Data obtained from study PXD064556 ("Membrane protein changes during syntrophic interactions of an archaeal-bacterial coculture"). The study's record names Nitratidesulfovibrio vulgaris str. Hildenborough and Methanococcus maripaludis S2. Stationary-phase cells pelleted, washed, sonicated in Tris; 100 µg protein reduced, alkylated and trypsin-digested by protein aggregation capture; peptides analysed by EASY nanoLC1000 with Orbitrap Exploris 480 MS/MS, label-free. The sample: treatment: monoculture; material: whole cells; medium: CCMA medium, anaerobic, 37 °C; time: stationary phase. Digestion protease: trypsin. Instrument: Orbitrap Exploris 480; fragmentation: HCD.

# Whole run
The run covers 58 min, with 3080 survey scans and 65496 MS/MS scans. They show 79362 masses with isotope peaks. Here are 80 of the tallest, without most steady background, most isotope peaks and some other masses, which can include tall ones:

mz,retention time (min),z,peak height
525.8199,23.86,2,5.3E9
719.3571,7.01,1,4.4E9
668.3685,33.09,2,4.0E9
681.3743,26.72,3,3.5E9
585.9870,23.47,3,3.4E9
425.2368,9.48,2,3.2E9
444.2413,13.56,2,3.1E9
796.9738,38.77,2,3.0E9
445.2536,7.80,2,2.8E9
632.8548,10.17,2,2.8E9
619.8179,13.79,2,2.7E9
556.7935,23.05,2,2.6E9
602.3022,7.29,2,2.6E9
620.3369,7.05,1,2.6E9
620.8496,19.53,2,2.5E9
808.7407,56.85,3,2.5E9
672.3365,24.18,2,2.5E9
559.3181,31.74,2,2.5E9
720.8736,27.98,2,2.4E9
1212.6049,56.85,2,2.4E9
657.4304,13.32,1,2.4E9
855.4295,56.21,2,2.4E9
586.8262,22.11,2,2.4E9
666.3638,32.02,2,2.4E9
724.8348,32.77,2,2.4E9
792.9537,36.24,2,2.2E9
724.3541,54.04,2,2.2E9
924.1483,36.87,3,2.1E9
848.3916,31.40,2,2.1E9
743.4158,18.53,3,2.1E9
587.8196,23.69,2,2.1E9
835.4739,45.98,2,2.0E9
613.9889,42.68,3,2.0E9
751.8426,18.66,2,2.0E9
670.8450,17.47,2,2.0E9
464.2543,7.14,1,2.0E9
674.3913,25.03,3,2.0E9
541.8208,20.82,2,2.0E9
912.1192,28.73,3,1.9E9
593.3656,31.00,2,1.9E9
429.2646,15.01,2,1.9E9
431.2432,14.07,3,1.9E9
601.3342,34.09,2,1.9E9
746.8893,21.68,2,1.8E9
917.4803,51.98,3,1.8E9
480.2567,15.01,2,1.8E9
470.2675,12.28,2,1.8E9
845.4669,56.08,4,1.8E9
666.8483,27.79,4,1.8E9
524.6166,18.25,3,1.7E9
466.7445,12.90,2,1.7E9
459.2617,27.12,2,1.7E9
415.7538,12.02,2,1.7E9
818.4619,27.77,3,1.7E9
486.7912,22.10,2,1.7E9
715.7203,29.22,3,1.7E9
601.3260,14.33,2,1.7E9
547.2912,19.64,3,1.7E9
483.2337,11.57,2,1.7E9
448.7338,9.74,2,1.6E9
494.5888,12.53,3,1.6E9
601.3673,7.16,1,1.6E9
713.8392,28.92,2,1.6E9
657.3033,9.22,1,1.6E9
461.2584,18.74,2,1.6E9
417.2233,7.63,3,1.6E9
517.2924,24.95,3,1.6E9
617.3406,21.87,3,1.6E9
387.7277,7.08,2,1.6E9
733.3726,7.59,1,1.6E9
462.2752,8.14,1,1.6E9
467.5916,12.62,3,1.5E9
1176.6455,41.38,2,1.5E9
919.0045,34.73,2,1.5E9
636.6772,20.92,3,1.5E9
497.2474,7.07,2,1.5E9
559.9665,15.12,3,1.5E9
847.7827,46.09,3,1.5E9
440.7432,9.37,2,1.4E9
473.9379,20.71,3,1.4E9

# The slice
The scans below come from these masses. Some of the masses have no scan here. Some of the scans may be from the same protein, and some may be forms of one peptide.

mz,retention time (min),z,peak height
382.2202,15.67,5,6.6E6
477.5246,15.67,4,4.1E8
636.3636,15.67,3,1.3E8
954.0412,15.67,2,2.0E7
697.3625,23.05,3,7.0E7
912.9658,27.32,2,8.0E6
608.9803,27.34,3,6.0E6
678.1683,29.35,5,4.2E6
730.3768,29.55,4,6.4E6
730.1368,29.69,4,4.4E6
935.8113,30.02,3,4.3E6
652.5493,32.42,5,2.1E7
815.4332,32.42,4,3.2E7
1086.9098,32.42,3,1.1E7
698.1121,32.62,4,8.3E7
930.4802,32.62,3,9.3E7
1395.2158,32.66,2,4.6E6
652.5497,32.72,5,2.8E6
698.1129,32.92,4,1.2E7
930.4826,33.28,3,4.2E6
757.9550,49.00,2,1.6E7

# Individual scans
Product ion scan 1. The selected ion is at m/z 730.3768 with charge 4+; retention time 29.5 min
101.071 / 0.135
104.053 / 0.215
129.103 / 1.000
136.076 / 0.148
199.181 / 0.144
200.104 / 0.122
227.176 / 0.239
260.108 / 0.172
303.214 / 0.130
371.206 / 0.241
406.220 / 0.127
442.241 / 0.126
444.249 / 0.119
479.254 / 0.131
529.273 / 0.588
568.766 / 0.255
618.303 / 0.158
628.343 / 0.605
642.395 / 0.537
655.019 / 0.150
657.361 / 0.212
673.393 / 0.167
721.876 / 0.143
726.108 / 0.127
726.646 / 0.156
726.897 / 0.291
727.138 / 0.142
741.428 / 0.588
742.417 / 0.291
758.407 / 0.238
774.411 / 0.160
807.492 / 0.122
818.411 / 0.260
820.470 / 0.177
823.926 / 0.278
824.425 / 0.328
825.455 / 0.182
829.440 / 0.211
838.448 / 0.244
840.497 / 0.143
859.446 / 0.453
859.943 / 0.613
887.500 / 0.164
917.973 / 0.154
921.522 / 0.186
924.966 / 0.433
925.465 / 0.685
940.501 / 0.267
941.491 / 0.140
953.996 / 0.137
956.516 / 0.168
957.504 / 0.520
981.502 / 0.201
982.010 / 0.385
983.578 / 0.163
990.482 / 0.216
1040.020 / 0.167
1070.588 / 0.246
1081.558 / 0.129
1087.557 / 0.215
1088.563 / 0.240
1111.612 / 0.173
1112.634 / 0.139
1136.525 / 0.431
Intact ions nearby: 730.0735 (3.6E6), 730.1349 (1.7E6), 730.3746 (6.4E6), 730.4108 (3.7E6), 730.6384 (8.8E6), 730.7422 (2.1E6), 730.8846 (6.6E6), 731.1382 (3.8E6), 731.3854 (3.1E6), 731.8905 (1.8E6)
Peak assignments: y3 +HSK (371.206), y4 +A (442.241), y5 +S (529.273), y6 +V (628.343), y7 +L (741.428), y8 +V (840.497), y11 +GDV (1111.612), y15(2+) (823.926), y16(2+) +A (859.446), y17(2+) +M (924.966), y18(2+) +L (981.502), b4 (444.249), b6 +NV (657.361), b7 +T (758.407), b8 +A (829.440), b9 +Q (957.504), b9(2+) (479.254), b10 +L (1070.588), b18(2+) (990.482), b19(2+) +V (1040.020), y1-H2O (129.103), b8-H2O(2+) (406.220), Q immonium (101.071), M immonium (104.053), Y immonium (136.076), y15(2+)+i (824.425), y16(2+)+i (859.943), y17(2+)+i (925.465), y18(2+)+i (982.010)
Call: KSLN(+0.98)NVTAQLMAYDEKGDVVLVSAHSK
Confidence: 90%

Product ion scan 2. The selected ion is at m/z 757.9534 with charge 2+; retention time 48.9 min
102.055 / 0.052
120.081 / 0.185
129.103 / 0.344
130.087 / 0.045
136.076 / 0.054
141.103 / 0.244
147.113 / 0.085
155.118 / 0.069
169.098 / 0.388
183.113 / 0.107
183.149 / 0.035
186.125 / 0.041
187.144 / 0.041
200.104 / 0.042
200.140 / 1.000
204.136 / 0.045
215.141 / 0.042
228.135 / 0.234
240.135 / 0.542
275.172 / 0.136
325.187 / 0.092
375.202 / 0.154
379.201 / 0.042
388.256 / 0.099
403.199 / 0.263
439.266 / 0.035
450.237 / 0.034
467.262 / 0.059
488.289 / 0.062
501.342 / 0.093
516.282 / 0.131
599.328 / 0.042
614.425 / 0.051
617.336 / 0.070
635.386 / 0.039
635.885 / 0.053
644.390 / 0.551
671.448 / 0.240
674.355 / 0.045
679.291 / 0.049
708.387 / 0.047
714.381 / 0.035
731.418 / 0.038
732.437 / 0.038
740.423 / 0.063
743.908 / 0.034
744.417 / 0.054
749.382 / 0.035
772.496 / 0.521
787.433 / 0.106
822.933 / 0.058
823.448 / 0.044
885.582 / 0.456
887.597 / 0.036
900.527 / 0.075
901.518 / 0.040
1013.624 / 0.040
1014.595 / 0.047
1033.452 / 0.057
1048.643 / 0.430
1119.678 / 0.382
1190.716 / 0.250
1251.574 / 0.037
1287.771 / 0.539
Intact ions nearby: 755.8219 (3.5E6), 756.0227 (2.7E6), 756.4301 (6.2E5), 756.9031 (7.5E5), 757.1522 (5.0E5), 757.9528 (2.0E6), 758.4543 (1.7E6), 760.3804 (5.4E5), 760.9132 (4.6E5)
Peak assignments: y1 +K (147.113), y3 +GA (275.172), y4 +L (388.256), y5 +L (501.342), y6 +L (614.425), y7 +G (671.448), y8 +T (772.496), y9 +L (885.582), y10 +Y (1048.643), y11 +A (1119.678), y12 +A (1190.716), y13 +P (1287.771), y13(2+) (644.390), b2 +NL (228.135), b3 +P (325.187), b5 +AA (467.262), y1-H2O (129.103), y1-NH3 (130.087), y13-H2O(2+) (635.386), b4-NH3 (379.201), b5-NH3 (450.237), a2 (200.140), a5 (439.266), internal PA-CO (141.103), internal PA (169.098), internal LT-CO (187.144), internal LT (215.141), internal PAA (240.135), internal PAAY (403.199), internal PAAYL (516.282), internal PAAYLT (617.336), Y immonium (136.076), y13-H2O(2+)+i (635.885)
Call: NLPAAYLTGLLLGAK
Confidence: 98%

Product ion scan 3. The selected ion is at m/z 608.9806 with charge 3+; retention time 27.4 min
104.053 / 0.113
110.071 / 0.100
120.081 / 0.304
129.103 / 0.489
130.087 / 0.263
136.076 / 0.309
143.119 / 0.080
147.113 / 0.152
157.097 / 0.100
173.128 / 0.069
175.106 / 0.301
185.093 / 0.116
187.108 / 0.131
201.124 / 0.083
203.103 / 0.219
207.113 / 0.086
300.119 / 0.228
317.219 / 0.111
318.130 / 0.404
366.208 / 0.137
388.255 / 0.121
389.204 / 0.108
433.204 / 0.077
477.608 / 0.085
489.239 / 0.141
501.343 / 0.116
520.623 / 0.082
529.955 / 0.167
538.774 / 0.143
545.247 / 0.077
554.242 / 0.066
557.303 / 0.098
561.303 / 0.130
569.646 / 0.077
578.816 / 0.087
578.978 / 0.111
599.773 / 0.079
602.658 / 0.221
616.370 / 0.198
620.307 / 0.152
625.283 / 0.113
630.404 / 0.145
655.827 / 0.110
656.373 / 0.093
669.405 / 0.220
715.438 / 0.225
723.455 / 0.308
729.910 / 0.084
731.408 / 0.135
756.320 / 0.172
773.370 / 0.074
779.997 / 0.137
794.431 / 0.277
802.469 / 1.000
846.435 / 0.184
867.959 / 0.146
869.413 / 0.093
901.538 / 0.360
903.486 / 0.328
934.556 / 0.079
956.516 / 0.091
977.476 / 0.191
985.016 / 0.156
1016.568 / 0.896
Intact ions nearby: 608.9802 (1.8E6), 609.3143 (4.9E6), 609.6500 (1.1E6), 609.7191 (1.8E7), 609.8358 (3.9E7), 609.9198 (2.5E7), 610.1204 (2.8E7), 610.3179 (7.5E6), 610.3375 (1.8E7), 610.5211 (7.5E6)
Peak assignments: y1 +K (147.113), y4 +YDE (554.242), y5 +A (625.283), y6 +M (756.320), y7 +L (869.413), b5 (557.303), b6 +V (656.373), b9 +TAQ (956.516), y1-H2O (129.103), y1-NH3 (130.087), M immonium (104.053), Y immonium (136.076)
Call: KSLNNVTAQLMAYDEK
Confidence: 90%
Likely interfering peptide: TTDVSVDIAGLK (2+), giving b2 (203.103), y3 (317.219), b3 (318.130), y4 (388.255), y5 (501.343), y6 (616.370), y7 (715.438), y8 (802.469), y9 (901.538), y10 (1016.568)

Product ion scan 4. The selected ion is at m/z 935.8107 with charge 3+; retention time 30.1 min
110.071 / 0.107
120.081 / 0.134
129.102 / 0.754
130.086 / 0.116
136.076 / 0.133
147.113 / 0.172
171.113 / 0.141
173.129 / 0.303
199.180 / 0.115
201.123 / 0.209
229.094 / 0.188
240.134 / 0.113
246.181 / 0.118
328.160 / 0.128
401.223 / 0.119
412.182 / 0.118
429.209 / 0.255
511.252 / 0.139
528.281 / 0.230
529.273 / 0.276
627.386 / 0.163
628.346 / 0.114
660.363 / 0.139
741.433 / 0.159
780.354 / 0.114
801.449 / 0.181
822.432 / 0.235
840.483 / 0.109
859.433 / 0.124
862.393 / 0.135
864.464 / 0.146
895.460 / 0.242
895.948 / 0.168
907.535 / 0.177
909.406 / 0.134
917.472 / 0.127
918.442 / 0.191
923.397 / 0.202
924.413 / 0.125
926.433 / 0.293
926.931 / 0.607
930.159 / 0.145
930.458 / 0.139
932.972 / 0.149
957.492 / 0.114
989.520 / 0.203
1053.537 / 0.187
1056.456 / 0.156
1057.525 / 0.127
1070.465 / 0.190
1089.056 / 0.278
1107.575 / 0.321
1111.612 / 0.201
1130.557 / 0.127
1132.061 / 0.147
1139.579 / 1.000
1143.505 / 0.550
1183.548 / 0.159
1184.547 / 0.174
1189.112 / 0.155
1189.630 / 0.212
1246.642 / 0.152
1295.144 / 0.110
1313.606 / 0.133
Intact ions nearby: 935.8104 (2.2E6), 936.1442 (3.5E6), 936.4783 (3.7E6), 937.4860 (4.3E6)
Relative to scan 1, the neutral mass is about 113.07 Da lighter. The peaks in common include scan 1's y5, y6, y7, y8, y11 and y16(2+).
Peak assignments: y1 +K (147.113), y5 (529.273), y6 +V (628.346), y7 +L (741.433), y8 +V (840.483), y11 +GDV (1111.612), y16(2+) (859.433), y17(2+) +M(+15.99) (932.972), y18(2+) +L (989.520), y19(2+) +Q (1053.537), y20(2+) +A (1089.056), y21(2+) +T (1139.579), y22(2+) +V (1189.112), b2 +SL (201.123), b4 +NN (429.209), b5 +V (528.281), y1-H2O (129.102), y1-NH3 (130.086), y21-CH4SO(2+) (1107.575), b4-NH3 (412.182), b5-NH3 (511.252), b21-NH3(2+) (1130.557), a2 (173.129), H immonium (110.071), Y immonium (136.076)
Call: SLNNVTAQLM(+15.99)AYDEKGDVVLVSAHSK
Confidence: 99%

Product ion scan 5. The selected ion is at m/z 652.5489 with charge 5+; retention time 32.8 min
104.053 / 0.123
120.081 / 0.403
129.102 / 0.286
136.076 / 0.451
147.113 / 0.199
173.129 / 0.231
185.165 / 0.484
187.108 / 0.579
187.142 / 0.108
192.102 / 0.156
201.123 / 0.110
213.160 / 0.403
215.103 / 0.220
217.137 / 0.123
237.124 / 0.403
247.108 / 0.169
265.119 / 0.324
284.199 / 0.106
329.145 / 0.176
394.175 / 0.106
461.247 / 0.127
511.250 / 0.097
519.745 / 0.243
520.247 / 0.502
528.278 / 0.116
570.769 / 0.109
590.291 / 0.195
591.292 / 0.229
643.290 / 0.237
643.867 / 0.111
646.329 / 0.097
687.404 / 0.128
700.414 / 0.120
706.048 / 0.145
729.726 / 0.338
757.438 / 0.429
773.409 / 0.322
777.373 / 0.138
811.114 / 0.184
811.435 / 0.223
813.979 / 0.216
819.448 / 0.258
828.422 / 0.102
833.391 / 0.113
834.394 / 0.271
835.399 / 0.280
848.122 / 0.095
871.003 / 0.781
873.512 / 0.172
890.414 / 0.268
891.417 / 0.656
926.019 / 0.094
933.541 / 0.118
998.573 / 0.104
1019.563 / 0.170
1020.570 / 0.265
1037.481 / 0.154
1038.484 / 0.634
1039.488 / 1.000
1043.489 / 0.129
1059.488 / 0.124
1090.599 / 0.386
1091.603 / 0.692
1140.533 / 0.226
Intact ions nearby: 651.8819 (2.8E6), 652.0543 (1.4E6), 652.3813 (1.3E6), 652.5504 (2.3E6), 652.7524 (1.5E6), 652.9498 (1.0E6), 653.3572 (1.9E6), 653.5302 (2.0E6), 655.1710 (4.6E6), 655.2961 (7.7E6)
Relative to scan 4, this peptide measures about 453.30 Da heavier. The peaks in common include that scan's b2, b5 and y1.
Peak assignments: y1 +K (147.113), y9 (998.573), y19(3+) (706.048), y20(3+) +A (729.726), y21(3+) +M (773.409), b2 +SL (201.123), b5 +NNV (528.278), b8 +TAQ (828.422), y1-H2O (129.102), b5-NH3 (511.250), a2 (173.129), M immonium (104.053), Y immonium (136.076)
Call: SLNNVTAQLMAYDEKGDVVLVSAHSKELVK
Confidence: 90%
Likely interfering peptide: VLASIEETLSIK (2+), giving b2 (213.160), b3 (284.199), y7 (819.448), y9 (1019.563), y10 (1090.599)

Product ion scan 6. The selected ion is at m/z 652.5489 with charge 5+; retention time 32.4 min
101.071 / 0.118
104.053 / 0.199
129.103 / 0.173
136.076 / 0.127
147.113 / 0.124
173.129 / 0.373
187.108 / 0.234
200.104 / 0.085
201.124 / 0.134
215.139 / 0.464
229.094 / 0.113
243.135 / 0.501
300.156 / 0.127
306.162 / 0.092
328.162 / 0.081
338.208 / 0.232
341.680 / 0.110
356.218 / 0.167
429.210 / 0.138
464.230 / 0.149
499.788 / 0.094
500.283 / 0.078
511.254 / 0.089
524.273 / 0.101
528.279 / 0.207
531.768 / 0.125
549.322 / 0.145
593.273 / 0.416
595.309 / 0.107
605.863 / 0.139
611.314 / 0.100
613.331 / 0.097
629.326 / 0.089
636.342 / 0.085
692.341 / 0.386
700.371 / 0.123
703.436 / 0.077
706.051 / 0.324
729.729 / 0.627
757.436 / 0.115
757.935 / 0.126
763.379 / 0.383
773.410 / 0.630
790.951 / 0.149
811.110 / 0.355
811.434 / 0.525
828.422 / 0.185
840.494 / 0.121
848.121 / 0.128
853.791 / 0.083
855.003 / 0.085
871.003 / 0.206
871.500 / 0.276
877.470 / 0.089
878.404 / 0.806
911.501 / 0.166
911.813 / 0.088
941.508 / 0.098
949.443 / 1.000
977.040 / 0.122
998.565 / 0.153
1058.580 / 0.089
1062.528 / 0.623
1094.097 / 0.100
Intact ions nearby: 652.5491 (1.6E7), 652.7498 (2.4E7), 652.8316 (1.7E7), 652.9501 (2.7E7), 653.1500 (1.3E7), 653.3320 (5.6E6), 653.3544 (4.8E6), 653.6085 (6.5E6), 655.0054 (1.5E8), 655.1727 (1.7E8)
The same precursor as scan 5 and at about the same time. Shared peaks include that scan's b2, b5, b8, y1, y9, y19(3+), y20(3+) and y21(3+).
Peak assignments: y1 +K (147.113), y6 (703.436), y7 +H (840.494), y9 +SA (998.565), y9(2+) (499.788), y10(2+) +V (549.322), y11(2+) +L (605.863), y15(2+) (790.951), y16(2+) +K (855.003), y18(2+) +DE (977.040), y19(2+) +Y (1058.580), y19(3+) (706.051), y20(2+) +A (1094.097), y20(3+) (729.729), y21(3+) +M (773.410), y22(3+) +L (811.110), y23(3+) +Q (853.791), y24(3+) +A (877.470), b2 +SL (201.124), b4 +NN (429.210), b5 +V (528.279), b6 +T (629.326), b7 +A (700.371), b8 +Q (828.422), b9 +L (941.508), y1-H2O (129.103), b5-NH3 (511.254), b6-H2O (611.314), a2 (173.129), a5 (500.283), internal NNV (328.162), Q immonium (101.071), M immonium (104.053), Y immonium (136.076)
Call: SLNNVTAQLMAYDEKGDVVLVSAHSKELVK
Confidence: 99%
Likely interfering peptide: EIIADAVESMAR (2+), giving b2 (243.135), b3 (356.218), y4 (464.230), y5 (593.273), y6 (692.341), y7 (763.379), y8 (878.404), y9 (949.443), y10 (1062.528)

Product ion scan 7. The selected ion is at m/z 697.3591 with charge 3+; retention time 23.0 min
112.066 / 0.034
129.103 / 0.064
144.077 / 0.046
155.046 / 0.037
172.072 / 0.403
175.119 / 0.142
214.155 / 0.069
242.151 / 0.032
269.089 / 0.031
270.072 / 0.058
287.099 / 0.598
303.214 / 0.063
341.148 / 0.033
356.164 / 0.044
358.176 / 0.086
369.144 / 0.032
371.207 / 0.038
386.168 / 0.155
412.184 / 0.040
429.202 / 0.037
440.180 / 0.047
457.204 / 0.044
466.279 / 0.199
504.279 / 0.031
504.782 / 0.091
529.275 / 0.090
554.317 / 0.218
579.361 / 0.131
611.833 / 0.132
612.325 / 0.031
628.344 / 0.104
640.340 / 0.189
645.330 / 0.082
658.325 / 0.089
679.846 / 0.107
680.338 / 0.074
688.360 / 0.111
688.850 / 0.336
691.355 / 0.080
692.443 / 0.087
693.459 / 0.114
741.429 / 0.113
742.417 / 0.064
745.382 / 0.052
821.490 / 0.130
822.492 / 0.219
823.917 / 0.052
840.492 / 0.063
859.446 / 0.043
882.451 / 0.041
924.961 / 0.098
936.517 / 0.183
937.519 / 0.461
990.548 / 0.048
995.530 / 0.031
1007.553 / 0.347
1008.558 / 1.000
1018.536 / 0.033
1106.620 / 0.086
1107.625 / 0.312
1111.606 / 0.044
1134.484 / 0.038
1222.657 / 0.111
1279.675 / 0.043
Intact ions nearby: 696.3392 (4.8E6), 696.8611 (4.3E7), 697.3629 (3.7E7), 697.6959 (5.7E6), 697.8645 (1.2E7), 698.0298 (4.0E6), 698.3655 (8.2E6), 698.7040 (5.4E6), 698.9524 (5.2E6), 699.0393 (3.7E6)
Against scan 4, the neutral mass is about 715.35 Da lighter. Shared peaks include that scan's y5, y6, y7, y8, y11 and y16(2+).
Peak assignments: y3 +HSK (371.207), y5 +SA (529.275), y6 +V (628.344), y7 +L (741.429), y8 +V (840.492), y11 +GDV (1111.606), y15(2+) (823.917), y16(2+) +A (859.446), y17(2+) +M (924.961), b2 +QL (242.151), y1-H2O (129.103), y8-H2O (822.492), y12-NH3 (1222.657), y12-NH3(2+) (611.833), b3-NH3 (356.164), b10-NH3 (1134.484), a2 (214.155), precursor-H2O(3+) (691.355)
Call: QLMAYDEKGDVVLVSAHSK
Confidence: 99%

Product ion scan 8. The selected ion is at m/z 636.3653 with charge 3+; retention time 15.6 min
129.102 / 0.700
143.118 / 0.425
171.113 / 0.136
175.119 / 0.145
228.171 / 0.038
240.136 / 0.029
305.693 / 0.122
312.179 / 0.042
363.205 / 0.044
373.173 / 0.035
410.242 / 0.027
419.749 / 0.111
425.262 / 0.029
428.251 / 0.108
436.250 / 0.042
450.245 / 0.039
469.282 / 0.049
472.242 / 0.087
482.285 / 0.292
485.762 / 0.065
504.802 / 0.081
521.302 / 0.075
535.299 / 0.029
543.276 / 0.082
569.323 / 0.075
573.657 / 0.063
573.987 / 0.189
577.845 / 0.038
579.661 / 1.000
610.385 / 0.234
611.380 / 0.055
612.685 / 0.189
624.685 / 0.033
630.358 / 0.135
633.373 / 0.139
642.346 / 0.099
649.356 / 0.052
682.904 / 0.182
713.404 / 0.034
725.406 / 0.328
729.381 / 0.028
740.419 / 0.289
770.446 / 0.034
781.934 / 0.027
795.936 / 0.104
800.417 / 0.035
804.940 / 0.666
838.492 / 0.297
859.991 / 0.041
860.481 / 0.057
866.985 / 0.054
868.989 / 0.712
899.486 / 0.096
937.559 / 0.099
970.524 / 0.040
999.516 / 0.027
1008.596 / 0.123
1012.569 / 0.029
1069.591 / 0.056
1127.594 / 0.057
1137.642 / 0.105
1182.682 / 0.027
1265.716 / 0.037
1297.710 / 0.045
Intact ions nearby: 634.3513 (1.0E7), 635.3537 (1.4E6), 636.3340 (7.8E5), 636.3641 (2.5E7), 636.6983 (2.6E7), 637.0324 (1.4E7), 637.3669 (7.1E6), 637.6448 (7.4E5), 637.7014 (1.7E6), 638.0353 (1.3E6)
Peak assignments: y1 +R (175.119), y2 +H (312.179), y3 +L (425.262), y4 +G (482.285), y5 +K (610.385), y5(2+) (305.693), y6 +D (725.406), y6(2+) (363.205), y7 +L (838.492), y7(2+) (419.749), y8 +V (937.559), y8(2+) (469.282), y9 +A (1008.596), y9(2+) (504.802), y10 +E (1137.642), y10(2+) (569.323), y11(2+) +K (633.373), y12(2+) +V (682.904), y13(2+) +D (740.419), y14(2+) +E (804.940), y15(2+) +K (868.989), y15(3+) (579.661), y16(3+) +V (612.685), b2 +AV (171.113), b4 +KE (428.251), b5 +D (543.276), b6 +V (642.346), b7 +K (770.446), b8 +E (899.486), b8(2+) (450.245), b9 +A (970.524), b9(2+) (485.762), b10 +V (1069.591), b10(2+) (535.299), b11 +L (1182.682), b12 +D (1297.710), b12(2+) (649.356), b13(2+) +K (713.404), b16(2+) +GLH (866.985), y14-H2O(2+) (795.936), y15-H2O(2+) (859.991), y15-NH3(2+) (860.481), b4-H2O (410.242), a2 (143.118), precursor-H2O(3+) (630.358), internal VK (228.171), internal KED (373.173), internal VKED (472.242)
Call: AVKEDVKEAVLDKGLHR
Confidence: 99%

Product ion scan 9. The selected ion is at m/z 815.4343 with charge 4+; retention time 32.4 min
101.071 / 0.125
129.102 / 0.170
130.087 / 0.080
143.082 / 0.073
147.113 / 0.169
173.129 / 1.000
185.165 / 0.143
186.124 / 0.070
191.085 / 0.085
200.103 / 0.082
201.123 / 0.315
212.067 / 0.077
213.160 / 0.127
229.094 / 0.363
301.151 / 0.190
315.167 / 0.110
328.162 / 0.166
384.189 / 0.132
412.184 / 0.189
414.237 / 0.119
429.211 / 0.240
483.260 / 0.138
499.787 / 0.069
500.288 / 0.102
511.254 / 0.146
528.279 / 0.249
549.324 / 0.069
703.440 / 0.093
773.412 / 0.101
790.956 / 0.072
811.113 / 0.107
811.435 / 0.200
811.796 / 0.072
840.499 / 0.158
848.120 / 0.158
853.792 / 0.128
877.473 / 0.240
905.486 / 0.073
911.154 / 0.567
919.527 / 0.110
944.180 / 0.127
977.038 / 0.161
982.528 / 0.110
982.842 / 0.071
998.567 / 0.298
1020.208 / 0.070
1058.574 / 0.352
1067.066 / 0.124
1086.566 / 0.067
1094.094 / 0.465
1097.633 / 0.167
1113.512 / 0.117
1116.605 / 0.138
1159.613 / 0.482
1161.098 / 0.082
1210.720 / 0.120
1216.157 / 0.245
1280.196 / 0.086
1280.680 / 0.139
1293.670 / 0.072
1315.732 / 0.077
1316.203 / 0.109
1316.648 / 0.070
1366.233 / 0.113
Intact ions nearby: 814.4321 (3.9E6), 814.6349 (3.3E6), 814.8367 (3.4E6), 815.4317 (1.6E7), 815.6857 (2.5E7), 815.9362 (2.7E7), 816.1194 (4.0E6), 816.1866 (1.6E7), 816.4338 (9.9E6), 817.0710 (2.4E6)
The same neutral mass as scan 5, in a different charge state and at about the same time. The peaks in common include scan 5's b2, b5, y1, y9 and y21(3+).
Peak assignments: y1 +K (147.113), y6 (703.440), y7 +H (840.499), y9 +SA (998.567), y9(2+) (499.787), y10 +V (1097.633), y10(2+) (549.324), y11 +L (1210.720), y15(2+) (790.956), y17(2+) +EK (919.527), y18(2+) +D (977.038), y19(2+) +Y (1058.574), y20(2+) +A (1094.094), y21(2+) +M (1159.613), y21(3+) (773.412), y22(2+) +L (1216.157), y22(3+) (811.113), y23(2+) +Q (1280.196), y23(3+) (853.792), y24(3+) +A (877.473), y25(2+) +T (1366.233), y25(3+) (911.154), y26(3+) +V (944.180), y28(3+) +NN (1020.208), b2 +SL (201.123), b3 +N (315.167), b4 +N (429.211), b5 +V (528.279), y1-H2O (129.102), y1-NH3 (130.087), b4-NH3 (412.184), b5-NH3 (511.254), a2 (173.129), a5 (500.288), internal VL-CO (185.165), internal KG (186.124), internal AQ (200.103), internal VL (213.160), internal NN (229.094), internal TAQ (301.151), internal NNV (328.162), internal TAQL (414.237), Q immonium (101.071)
Call: SLNNVTAQLMAYDEKGDVVLVSAHSKELVK
Confidence: 99%

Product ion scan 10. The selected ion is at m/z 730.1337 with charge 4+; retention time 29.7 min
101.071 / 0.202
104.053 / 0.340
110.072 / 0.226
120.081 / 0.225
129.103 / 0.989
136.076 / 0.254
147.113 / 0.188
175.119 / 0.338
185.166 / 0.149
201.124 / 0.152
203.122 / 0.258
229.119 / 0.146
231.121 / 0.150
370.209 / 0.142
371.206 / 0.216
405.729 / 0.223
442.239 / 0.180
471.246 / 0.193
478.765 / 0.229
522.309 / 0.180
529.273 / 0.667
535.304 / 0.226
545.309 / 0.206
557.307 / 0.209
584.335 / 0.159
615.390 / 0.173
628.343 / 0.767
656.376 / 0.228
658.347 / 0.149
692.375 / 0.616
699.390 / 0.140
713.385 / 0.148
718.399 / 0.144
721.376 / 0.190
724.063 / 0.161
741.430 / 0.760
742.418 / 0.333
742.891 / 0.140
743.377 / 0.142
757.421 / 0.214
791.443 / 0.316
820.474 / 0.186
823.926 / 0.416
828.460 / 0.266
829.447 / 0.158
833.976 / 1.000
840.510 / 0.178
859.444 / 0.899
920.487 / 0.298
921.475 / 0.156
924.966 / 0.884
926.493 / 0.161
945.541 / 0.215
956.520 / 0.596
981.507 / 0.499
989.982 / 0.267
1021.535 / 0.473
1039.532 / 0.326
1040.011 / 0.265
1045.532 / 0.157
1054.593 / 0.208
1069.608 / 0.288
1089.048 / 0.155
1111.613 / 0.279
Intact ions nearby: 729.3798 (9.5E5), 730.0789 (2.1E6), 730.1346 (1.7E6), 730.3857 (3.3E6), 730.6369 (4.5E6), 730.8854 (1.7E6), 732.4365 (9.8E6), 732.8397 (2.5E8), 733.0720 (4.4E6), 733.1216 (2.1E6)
Relative to scan 1, this peptide measures about 0.97 Da lighter. The peaks in common include that scan's y5, y6, y7, y11, y15(2+), y16(2+), y17(2+) and y18(2+). Moved by the same mass, divided by the ion's charge: scan 1's b6 to 656.376, b7 to 757.421, b8 to 828.460, b9 to 956.520, b9(2+) to 478.765.
Peak assignments: y1 +K (147.113), y3 +HS (371.206), y4 +A (442.239), y5 +S (529.273), y6 +V (628.343), y7 +L (741.430), y10 +DVV (1054.593), y11 +G (1111.613), y15(2+) (823.926), y16(2+) +A (859.444), y17(2+) +M (924.966), y18(2+) +L (981.507), y19(2+) +Q (1045.532), b5 (557.307), b6 +V (656.376), b7 +T (757.421), b8 +A (828.460), b9 +Q (956.520), b9(2+) (478.765), b10 +L (1069.608), b10(2+) (535.304), b18(2+) (989.982), b19(2+) +V (1039.532), b20(2+) +V (1089.048), y1-H2O (129.103), b7-H2O(2+) (370.209), b8-H2O(2+) (405.729), internal SL (201.124), Q immonium (101.071), M immonium (104.053), H immonium (110.072), Y immonium (136.076)
Call: KSLNNVTAQLMAYDEKGDVVLVSAHSK
Confidence: 99%

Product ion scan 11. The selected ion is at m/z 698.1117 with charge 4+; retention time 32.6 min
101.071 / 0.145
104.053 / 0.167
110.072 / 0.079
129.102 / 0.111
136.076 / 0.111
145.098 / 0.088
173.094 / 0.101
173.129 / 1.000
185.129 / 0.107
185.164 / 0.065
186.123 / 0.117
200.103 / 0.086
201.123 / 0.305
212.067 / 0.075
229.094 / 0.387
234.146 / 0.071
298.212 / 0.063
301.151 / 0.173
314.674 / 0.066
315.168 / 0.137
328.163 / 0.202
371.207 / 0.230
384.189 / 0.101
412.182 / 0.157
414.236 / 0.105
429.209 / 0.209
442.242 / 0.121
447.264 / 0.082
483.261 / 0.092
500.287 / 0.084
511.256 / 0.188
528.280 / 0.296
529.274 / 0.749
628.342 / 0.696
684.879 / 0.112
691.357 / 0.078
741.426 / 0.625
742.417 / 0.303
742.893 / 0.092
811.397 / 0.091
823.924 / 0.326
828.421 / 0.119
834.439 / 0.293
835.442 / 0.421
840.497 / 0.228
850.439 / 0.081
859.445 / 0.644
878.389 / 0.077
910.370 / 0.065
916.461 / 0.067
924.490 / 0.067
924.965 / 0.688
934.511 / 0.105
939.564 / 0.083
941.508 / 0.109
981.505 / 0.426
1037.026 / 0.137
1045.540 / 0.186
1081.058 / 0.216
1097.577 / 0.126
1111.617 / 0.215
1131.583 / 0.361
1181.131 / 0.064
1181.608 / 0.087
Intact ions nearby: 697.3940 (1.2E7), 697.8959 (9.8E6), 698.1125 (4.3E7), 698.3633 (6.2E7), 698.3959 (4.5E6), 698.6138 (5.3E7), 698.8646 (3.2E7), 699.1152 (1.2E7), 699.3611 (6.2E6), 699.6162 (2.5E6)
Against scan 4, this peptide measures about 15.99 Da lighter. The peaks in common include scan 4's b4, b5, y5, y6, y7, y8, y11 and y16(2+). Shifted by that mass, divided by the ion's charge: that scan's y17(2+) to 924.965, y18(2+) to 981.505, y19(2+) to 1045.540, y20(2+) to 1081.058, y21(2+) to 1131.583.
Peak assignments: y2 +SK (234.146), y3 +H (371.207), y4 +A (442.242), y5 +S (529.274), y6 +V (628.342), y6(2+) (314.674), y7 +L (741.426), y8 +V (840.497), y9 +V (939.564), y11 +GD (1111.617), y13(2+) +EK (684.879), y15(2+) +YD (823.924), y16(2+) +A (859.445), y17(2+) +M (924.965), y18(2+) +L (981.505), y19(2+) +Q (1045.540), y20(2+) +A (1081.058), y21(2+) +T (1131.583), b2 +SL (201.123), b3 +N (315.168), b4 +N (429.209), b5 +V (528.280), b8 +TAQ (828.421), b9 +L (941.508), y1-H2O (129.102), y16-H2O(2+) (850.439), y17-NH3(2+) (916.461), y19-NH3(2+) (1037.026), b4-NH3 (412.182), b5-NH3 (511.256), b8-NH3 (811.397), b9-NH3 (924.490), a2 (173.129), a5 (500.287), internal TA-CO (145.098), internal TA (173.094), internal KG (186.123), internal AQ (200.103), internal NN (229.094), internal TAQ (301.151), internal NNV (328.163), internal TAQL (414.236), Q immonium (101.071), M immonium (104.053), H immonium (110.072), Y immonium (136.076)
Call: SLNNVTAQLMAYDEKGDVVLVSAHSK
Confidence: 99%

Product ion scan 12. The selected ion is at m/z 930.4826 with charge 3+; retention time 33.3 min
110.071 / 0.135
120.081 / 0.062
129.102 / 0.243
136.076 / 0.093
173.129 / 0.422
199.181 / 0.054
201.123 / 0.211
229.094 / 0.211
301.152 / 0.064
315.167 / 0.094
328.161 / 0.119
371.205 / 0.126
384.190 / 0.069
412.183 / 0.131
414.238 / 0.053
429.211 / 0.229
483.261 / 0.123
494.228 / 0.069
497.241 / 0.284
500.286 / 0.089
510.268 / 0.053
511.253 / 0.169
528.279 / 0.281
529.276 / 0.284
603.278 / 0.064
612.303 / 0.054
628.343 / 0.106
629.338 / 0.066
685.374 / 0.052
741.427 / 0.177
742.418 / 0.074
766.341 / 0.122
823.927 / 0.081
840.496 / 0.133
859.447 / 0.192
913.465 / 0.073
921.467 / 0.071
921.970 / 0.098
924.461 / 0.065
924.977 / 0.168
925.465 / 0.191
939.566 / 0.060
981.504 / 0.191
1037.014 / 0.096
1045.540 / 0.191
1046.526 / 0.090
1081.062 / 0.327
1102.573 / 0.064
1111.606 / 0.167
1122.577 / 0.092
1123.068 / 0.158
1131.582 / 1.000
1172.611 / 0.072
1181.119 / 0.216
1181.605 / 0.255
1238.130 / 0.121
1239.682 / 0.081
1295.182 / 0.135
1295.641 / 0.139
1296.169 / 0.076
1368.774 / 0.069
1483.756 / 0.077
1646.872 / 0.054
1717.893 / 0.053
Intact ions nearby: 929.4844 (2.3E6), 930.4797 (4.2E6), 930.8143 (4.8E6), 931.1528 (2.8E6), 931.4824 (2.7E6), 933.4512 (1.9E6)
Same neutral mass as scan 11, in a different charge state. Recurring here: scan 11's y11, y15(2+), y16(2+), y17(2+), y18(2+), y19(2+), y20(2+) and y21(2+).
Peak assignments: y3 +HSK (371.205), y5 +SA (529.276), y6 +V (628.343), y7 +L (741.427), y8 +V (840.496), y9 +V (939.566), y11 +GD (1111.606), y13 +EK (1368.774), y14 +D (1483.756), y15(2+) +Y (823.927), y16 +A (1717.893), y16(2+) (859.447), y17(2+) +M (924.977), y18(2+) +L (981.504), y19(2+) +Q (1045.540), y20(2+) +A (1081.062), y21(2+) +T (1131.582), y22(2+) +V (1181.119), y23(2+) +N (1238.130), b2 +SL (201.123), b3 +N (315.167), b4 +N (429.211), b5 +V (528.279), y1-H2O (129.102), y19-NH3(2+) (1037.014), y21-NH3(2+) (1123.068), y22-NH3(2+) (1172.611), b4-NH3 (412.183), b5-H2O (510.268), b5-NH3 (511.253), b6-NH3 (612.303), b21-NH3(2+) (1122.577), a2 (173.129), a5 (500.286), precursor-H2O(3+) (924.461), internal NN (229.094), internal TAQ (301.152), internal NNV (328.161), internal TAQL (414.238), H immonium (110.071), Y immonium (136.076)
Call: SLNNVTAQLMAYDEKGDVVLVSAHSK
Confidence: 99%

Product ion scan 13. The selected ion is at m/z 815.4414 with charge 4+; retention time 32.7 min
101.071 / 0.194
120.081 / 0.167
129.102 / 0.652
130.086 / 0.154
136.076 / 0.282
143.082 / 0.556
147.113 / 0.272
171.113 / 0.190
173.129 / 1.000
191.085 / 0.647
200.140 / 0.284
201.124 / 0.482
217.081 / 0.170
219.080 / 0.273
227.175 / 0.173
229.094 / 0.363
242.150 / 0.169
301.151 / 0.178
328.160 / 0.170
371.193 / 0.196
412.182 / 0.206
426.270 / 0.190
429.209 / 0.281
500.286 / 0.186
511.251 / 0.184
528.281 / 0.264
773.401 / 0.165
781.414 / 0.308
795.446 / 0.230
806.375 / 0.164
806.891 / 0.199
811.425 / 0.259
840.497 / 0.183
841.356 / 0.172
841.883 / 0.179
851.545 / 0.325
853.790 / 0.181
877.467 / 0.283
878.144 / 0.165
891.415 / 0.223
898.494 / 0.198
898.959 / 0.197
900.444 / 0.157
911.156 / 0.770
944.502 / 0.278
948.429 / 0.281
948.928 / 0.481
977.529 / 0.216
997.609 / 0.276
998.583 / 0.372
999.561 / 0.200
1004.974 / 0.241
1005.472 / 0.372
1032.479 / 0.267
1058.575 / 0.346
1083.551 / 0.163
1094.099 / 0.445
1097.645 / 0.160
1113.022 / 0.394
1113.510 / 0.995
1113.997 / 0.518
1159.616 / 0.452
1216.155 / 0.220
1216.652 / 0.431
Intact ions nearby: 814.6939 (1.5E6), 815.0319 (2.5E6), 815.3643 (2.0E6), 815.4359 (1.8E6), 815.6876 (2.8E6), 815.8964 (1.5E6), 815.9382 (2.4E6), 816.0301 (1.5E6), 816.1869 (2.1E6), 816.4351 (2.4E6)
The same neutral mass as scan 5, at another charge and at about the same time. Shared peaks include scan 5's b2, b5, y1 and y21(3+).
Peak assignments: y1 +K (147.113), y7 (840.497), y10 +VSA (1097.645), y19(2+) (1058.575), y20(2+) +A (1094.099), y21(2+) +M (1159.616), y21(3+) (773.401), y22(2+) +L (1216.155), y23(3+) +Q (853.790), y24(3+) +A (877.467), y25(3+) +T (911.156), b2 +SL (201.124), b4 +NN (429.209), b5 +V (528.281), y1-H2O (129.102), y1-NH3 (130.086), b4-NH3 (412.182), b5-NH3 (511.251), a2 (173.129), a5 (500.286), internal TAQ (301.151), internal NNV (328.160), internal GDVV (371.193), Q immonium (101.071), Y immonium (136.076), y22(2+)+i (1216.652)
Call: SLNNVTAQLMAYDEKGDVVLVSAHSKELVK
Confidence: 90%

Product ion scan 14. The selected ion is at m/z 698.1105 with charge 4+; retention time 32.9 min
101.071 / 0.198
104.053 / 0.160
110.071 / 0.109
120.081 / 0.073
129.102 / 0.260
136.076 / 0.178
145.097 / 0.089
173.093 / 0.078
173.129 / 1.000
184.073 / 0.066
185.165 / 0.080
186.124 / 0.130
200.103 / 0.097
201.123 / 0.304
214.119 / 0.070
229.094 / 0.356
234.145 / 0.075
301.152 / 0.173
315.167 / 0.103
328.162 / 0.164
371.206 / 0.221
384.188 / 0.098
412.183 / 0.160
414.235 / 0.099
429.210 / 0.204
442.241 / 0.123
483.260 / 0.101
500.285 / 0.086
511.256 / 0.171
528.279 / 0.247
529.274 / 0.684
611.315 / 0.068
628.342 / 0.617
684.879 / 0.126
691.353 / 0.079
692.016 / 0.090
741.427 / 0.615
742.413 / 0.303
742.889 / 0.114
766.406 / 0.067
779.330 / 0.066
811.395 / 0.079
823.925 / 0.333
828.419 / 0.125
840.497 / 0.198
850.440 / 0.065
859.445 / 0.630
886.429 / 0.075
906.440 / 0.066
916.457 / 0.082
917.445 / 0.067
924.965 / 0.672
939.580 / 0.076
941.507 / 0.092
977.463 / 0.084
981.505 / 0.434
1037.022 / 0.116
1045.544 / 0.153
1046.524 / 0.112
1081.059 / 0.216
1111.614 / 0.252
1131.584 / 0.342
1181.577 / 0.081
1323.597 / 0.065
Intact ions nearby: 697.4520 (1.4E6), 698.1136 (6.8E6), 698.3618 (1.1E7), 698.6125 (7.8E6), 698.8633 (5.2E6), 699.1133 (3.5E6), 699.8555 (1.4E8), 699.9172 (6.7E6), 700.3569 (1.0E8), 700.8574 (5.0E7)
The same precursor as scan 11 and at about the same time. Shared peaks include that scan's y13(2+), y15(2+), y16(2+), y17(2+), y18(2+), y19(2+), y20(2+) and y21(2+).
Peak assignments: y2 +SK (234.145), y3 +H (371.206), y4 +A (442.241), y5 +S (529.274), y6 +V (628.342), y7 +L (741.427), y8 +V (840.497), y11 +GDV (1111.614), y13(2+) +EK (684.879), y15(2+) +YD (823.925), y16(2+) +A (859.445), y17(2+) +M (924.965), y18(2+) +L (981.505), y19(2+) +Q (1045.544), y20(2+) +A (1081.059), y21(2+) +T (1131.584), b2 +SL (201.123), b3 +N (315.167), b4 +N (429.210), b5 +V (528.279), b8 +TAQ (828.419), b9 +L (941.507), y1-H2O (129.102), y16-H2O(2+) (850.440), y17-NH3(2+) (916.457), y19-NH3(2+) (1037.022), b4-NH3 (412.183), b5-NH3 (511.256), b6-H2O (611.315), b8-NH3 (811.395), a2 (173.129), a5 (500.285), internal TA-CO (145.097), internal TA (173.093), internal KG (186.124), internal AQ (200.103), internal NV (214.119), internal NN (229.094), internal TAQ (301.152), internal NNV (328.162), internal TAQL (414.235), Q immonium (101.071), M immonium (104.053), H immonium (110.071), Y immonium (136.076)
Call: SLNNVTAQLMAYDEKGDVVLVSAHSK
Confidence: 99%

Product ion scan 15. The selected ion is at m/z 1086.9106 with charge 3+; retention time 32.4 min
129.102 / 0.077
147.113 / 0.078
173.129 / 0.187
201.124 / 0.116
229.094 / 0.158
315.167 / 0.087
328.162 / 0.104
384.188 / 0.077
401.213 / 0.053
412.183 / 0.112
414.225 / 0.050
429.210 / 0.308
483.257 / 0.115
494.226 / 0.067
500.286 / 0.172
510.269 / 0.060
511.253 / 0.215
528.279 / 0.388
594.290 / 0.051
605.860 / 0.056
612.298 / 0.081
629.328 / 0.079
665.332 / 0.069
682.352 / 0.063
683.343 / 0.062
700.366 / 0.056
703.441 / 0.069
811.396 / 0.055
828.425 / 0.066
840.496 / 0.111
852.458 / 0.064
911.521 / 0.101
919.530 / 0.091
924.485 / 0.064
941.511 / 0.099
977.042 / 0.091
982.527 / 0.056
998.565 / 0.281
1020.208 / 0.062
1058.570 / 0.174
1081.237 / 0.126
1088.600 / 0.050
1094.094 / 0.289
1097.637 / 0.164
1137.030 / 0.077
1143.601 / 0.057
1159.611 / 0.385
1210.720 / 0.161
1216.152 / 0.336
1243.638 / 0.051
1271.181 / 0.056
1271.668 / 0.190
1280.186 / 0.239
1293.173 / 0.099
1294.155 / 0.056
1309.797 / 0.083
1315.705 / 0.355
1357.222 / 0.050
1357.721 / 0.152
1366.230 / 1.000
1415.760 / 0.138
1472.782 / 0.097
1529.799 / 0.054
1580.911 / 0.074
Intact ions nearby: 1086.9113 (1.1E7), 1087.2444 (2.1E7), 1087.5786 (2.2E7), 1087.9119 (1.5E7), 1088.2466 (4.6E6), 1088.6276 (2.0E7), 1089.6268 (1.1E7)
Same neutral mass as scan 5, at another charge and at about the same time. The peaks in common include that scan's b2, b5, b8, y1 and y9.
Peak assignments: y1 +K (147.113), y6 (703.441), y7 +H (840.496), y9 +SA (998.565), y10 +V (1097.637), y11 +L (1210.720), y11(2+) (605.860), y12 +V (1309.797), y15 +GDV (1580.911), y17(2+) +EK (919.530), y18(2+) +D (977.042), y19(2+) +Y (1058.570), y20(2+) +A (1094.094), y21(2+) +M (1159.611), y22(2+) +L (1216.152), y23(2+) +Q (1280.186), y24(2+) +A (1315.705), y25(2+) +T (1366.230), y26(2+) +V (1415.760), y27(2+) +N (1472.782), y28(2+) +N (1529.799), y28(3+) (1020.208), b2 +SL (201.124), b3 +N (315.167), b4 +N (429.210), b5 +V (528.279), b6 +T (629.328), b7 +A (700.366), b8 +Q (828.425), b9 +L (941.511), b11 +MA (1143.601), y1-H2O (129.102), y23-H2O(2+) (1271.181), y23-NH3(2+) (1271.668), y25-H2O(2+) (1357.222), y25-NH3(2+) (1357.721), b4-NH3 (412.183), b5-H2O (510.269), b5-NH3 (511.253), b6-NH3 (612.298), b7-H2O (682.352), b7-NH3 (683.343), b8-NH3 (811.396), b9-NH3 (924.485), a2 (173.129), a4 (401.213), a5 (500.286), precursor-NH3(3+) (1081.237), internal NN (229.094), internal NNV (328.162)
Call: SLNNVTAQLMAYDEKGDVVLVSAHSKELVK
Confidence: 99%

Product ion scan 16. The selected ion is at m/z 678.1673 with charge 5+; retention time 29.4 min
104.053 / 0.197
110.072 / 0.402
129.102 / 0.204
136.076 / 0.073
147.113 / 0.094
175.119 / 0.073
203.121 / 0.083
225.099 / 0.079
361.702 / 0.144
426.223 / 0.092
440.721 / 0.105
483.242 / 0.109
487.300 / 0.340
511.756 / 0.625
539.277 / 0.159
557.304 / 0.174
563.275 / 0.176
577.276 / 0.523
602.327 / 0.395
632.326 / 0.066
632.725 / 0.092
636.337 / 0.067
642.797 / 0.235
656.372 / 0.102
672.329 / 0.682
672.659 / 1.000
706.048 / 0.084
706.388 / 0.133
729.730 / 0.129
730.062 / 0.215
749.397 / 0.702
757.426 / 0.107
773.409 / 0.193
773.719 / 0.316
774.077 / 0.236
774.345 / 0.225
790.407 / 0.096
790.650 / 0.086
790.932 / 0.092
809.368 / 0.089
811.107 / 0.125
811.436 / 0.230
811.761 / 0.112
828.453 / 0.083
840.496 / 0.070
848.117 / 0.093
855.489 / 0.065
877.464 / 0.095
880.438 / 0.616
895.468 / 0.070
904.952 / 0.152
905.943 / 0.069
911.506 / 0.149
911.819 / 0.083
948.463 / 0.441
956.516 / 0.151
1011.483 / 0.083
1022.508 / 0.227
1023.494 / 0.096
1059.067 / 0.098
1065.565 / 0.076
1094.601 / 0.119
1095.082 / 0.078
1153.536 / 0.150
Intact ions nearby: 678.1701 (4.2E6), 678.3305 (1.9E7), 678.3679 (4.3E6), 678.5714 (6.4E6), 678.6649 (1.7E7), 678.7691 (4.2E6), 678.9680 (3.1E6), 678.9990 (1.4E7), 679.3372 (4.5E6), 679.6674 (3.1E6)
Compared with scan 13, this peptide measures about 128.06 Da heavier. Recurring here: that scan's y1, y7, y21(3+) and y24(3+).
Peak assignments: y1 +K (147.113), y7 (840.496), y19(3+) (706.048), y20(3+) +A (729.730), y21(3+) +M (773.409), y22(3+) +L (811.107), y24(3+) +AQ (877.464), b5 (557.304), b6 +V (656.372), b7 +T (757.426), b8 +A (828.453), b9 +Q (956.516), b12(2+) +LMA (636.337), b25(3+) (895.468), y1-H2O (129.102), b8-NH3 (811.436), M immonium (104.053), H immonium (110.072), Y immonium (136.076), y19(3+)+i (706.388), y20(3+)+i (730.062)
Call: KSLNNVTAQLMAYDEKGDVVLVSAHSKELVK
Confidence: 90%

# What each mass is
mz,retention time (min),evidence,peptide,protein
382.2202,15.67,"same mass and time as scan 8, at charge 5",AVKEDVKEAVLDKGLHR,rpl18
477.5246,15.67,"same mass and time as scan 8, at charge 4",AVKEDVKEAVLDKGLHR,rpl18
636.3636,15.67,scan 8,AVKEDVKEAVLDKGLHR,rpl18
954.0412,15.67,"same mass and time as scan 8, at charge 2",AVKEDVKEAVLDKGLHR,rpl18
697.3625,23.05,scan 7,QLMAYDEKGDVVLVSAHSK,rpl18
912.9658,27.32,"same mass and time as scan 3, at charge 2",KSLNNVTAQLMAYDEK,rpl18
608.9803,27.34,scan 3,KSLNNVTAQLMAYDEK,rpl18
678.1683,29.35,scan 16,KSLNNVTAQLMAYDEKGDVVLVSAHSKELVK,rpl18
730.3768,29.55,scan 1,KSLN(+0.98)NVTAQLMAYDEKGDVVLVSAHSK,rpl18
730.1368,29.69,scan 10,KSLNNVTAQLMAYDEKGDVVLVSAHSK,rpl18
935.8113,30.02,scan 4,SLNNVTAQLM(+15.99)AYDEKGDVVLVSAHSK,rpl18
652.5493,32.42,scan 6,SLNNVTAQLMAYDEKGDVVLVSAHSKELVK,rpl18
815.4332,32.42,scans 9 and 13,SLNNVTAQLMAYDEKGDVVLVSAHSKELVK,rpl18
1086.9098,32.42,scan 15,SLNNVTAQLMAYDEKGDVVLVSAHSKELVK,rpl18
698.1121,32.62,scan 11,SLNNVTAQLMAYDEKGDVVLVSAHSK,rpl18
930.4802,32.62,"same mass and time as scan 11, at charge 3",SLNNVTAQLMAYDEKGDVVLVSAHSK,rpl18
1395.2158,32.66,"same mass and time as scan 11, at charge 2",SLNNVTAQLMAYDEKGDVVLVSAHSK,rpl18
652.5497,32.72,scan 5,SLNNVTAQLMAYDEKGDVVLVSAHSKELVK,rpl18
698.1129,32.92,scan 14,SLNNVTAQLMAYDEKGDVVLVSAHSK,rpl18
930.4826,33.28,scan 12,SLNNVTAQLMAYDEKGDVVLVSAHSK,rpl18
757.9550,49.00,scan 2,NLPAAYLTGLLLGAK,rpl18

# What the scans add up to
- Scans 1, 2, 3, 4, 5, 6, 7, 8, 9, 10, 11, 12, 13, 14, 15 and 16: 8 peptides of Large ribosomal subunit protein uL18 (rpl18, Q6LXD4). These scans cover residues 39-69 and 78-109 of its 193 residues.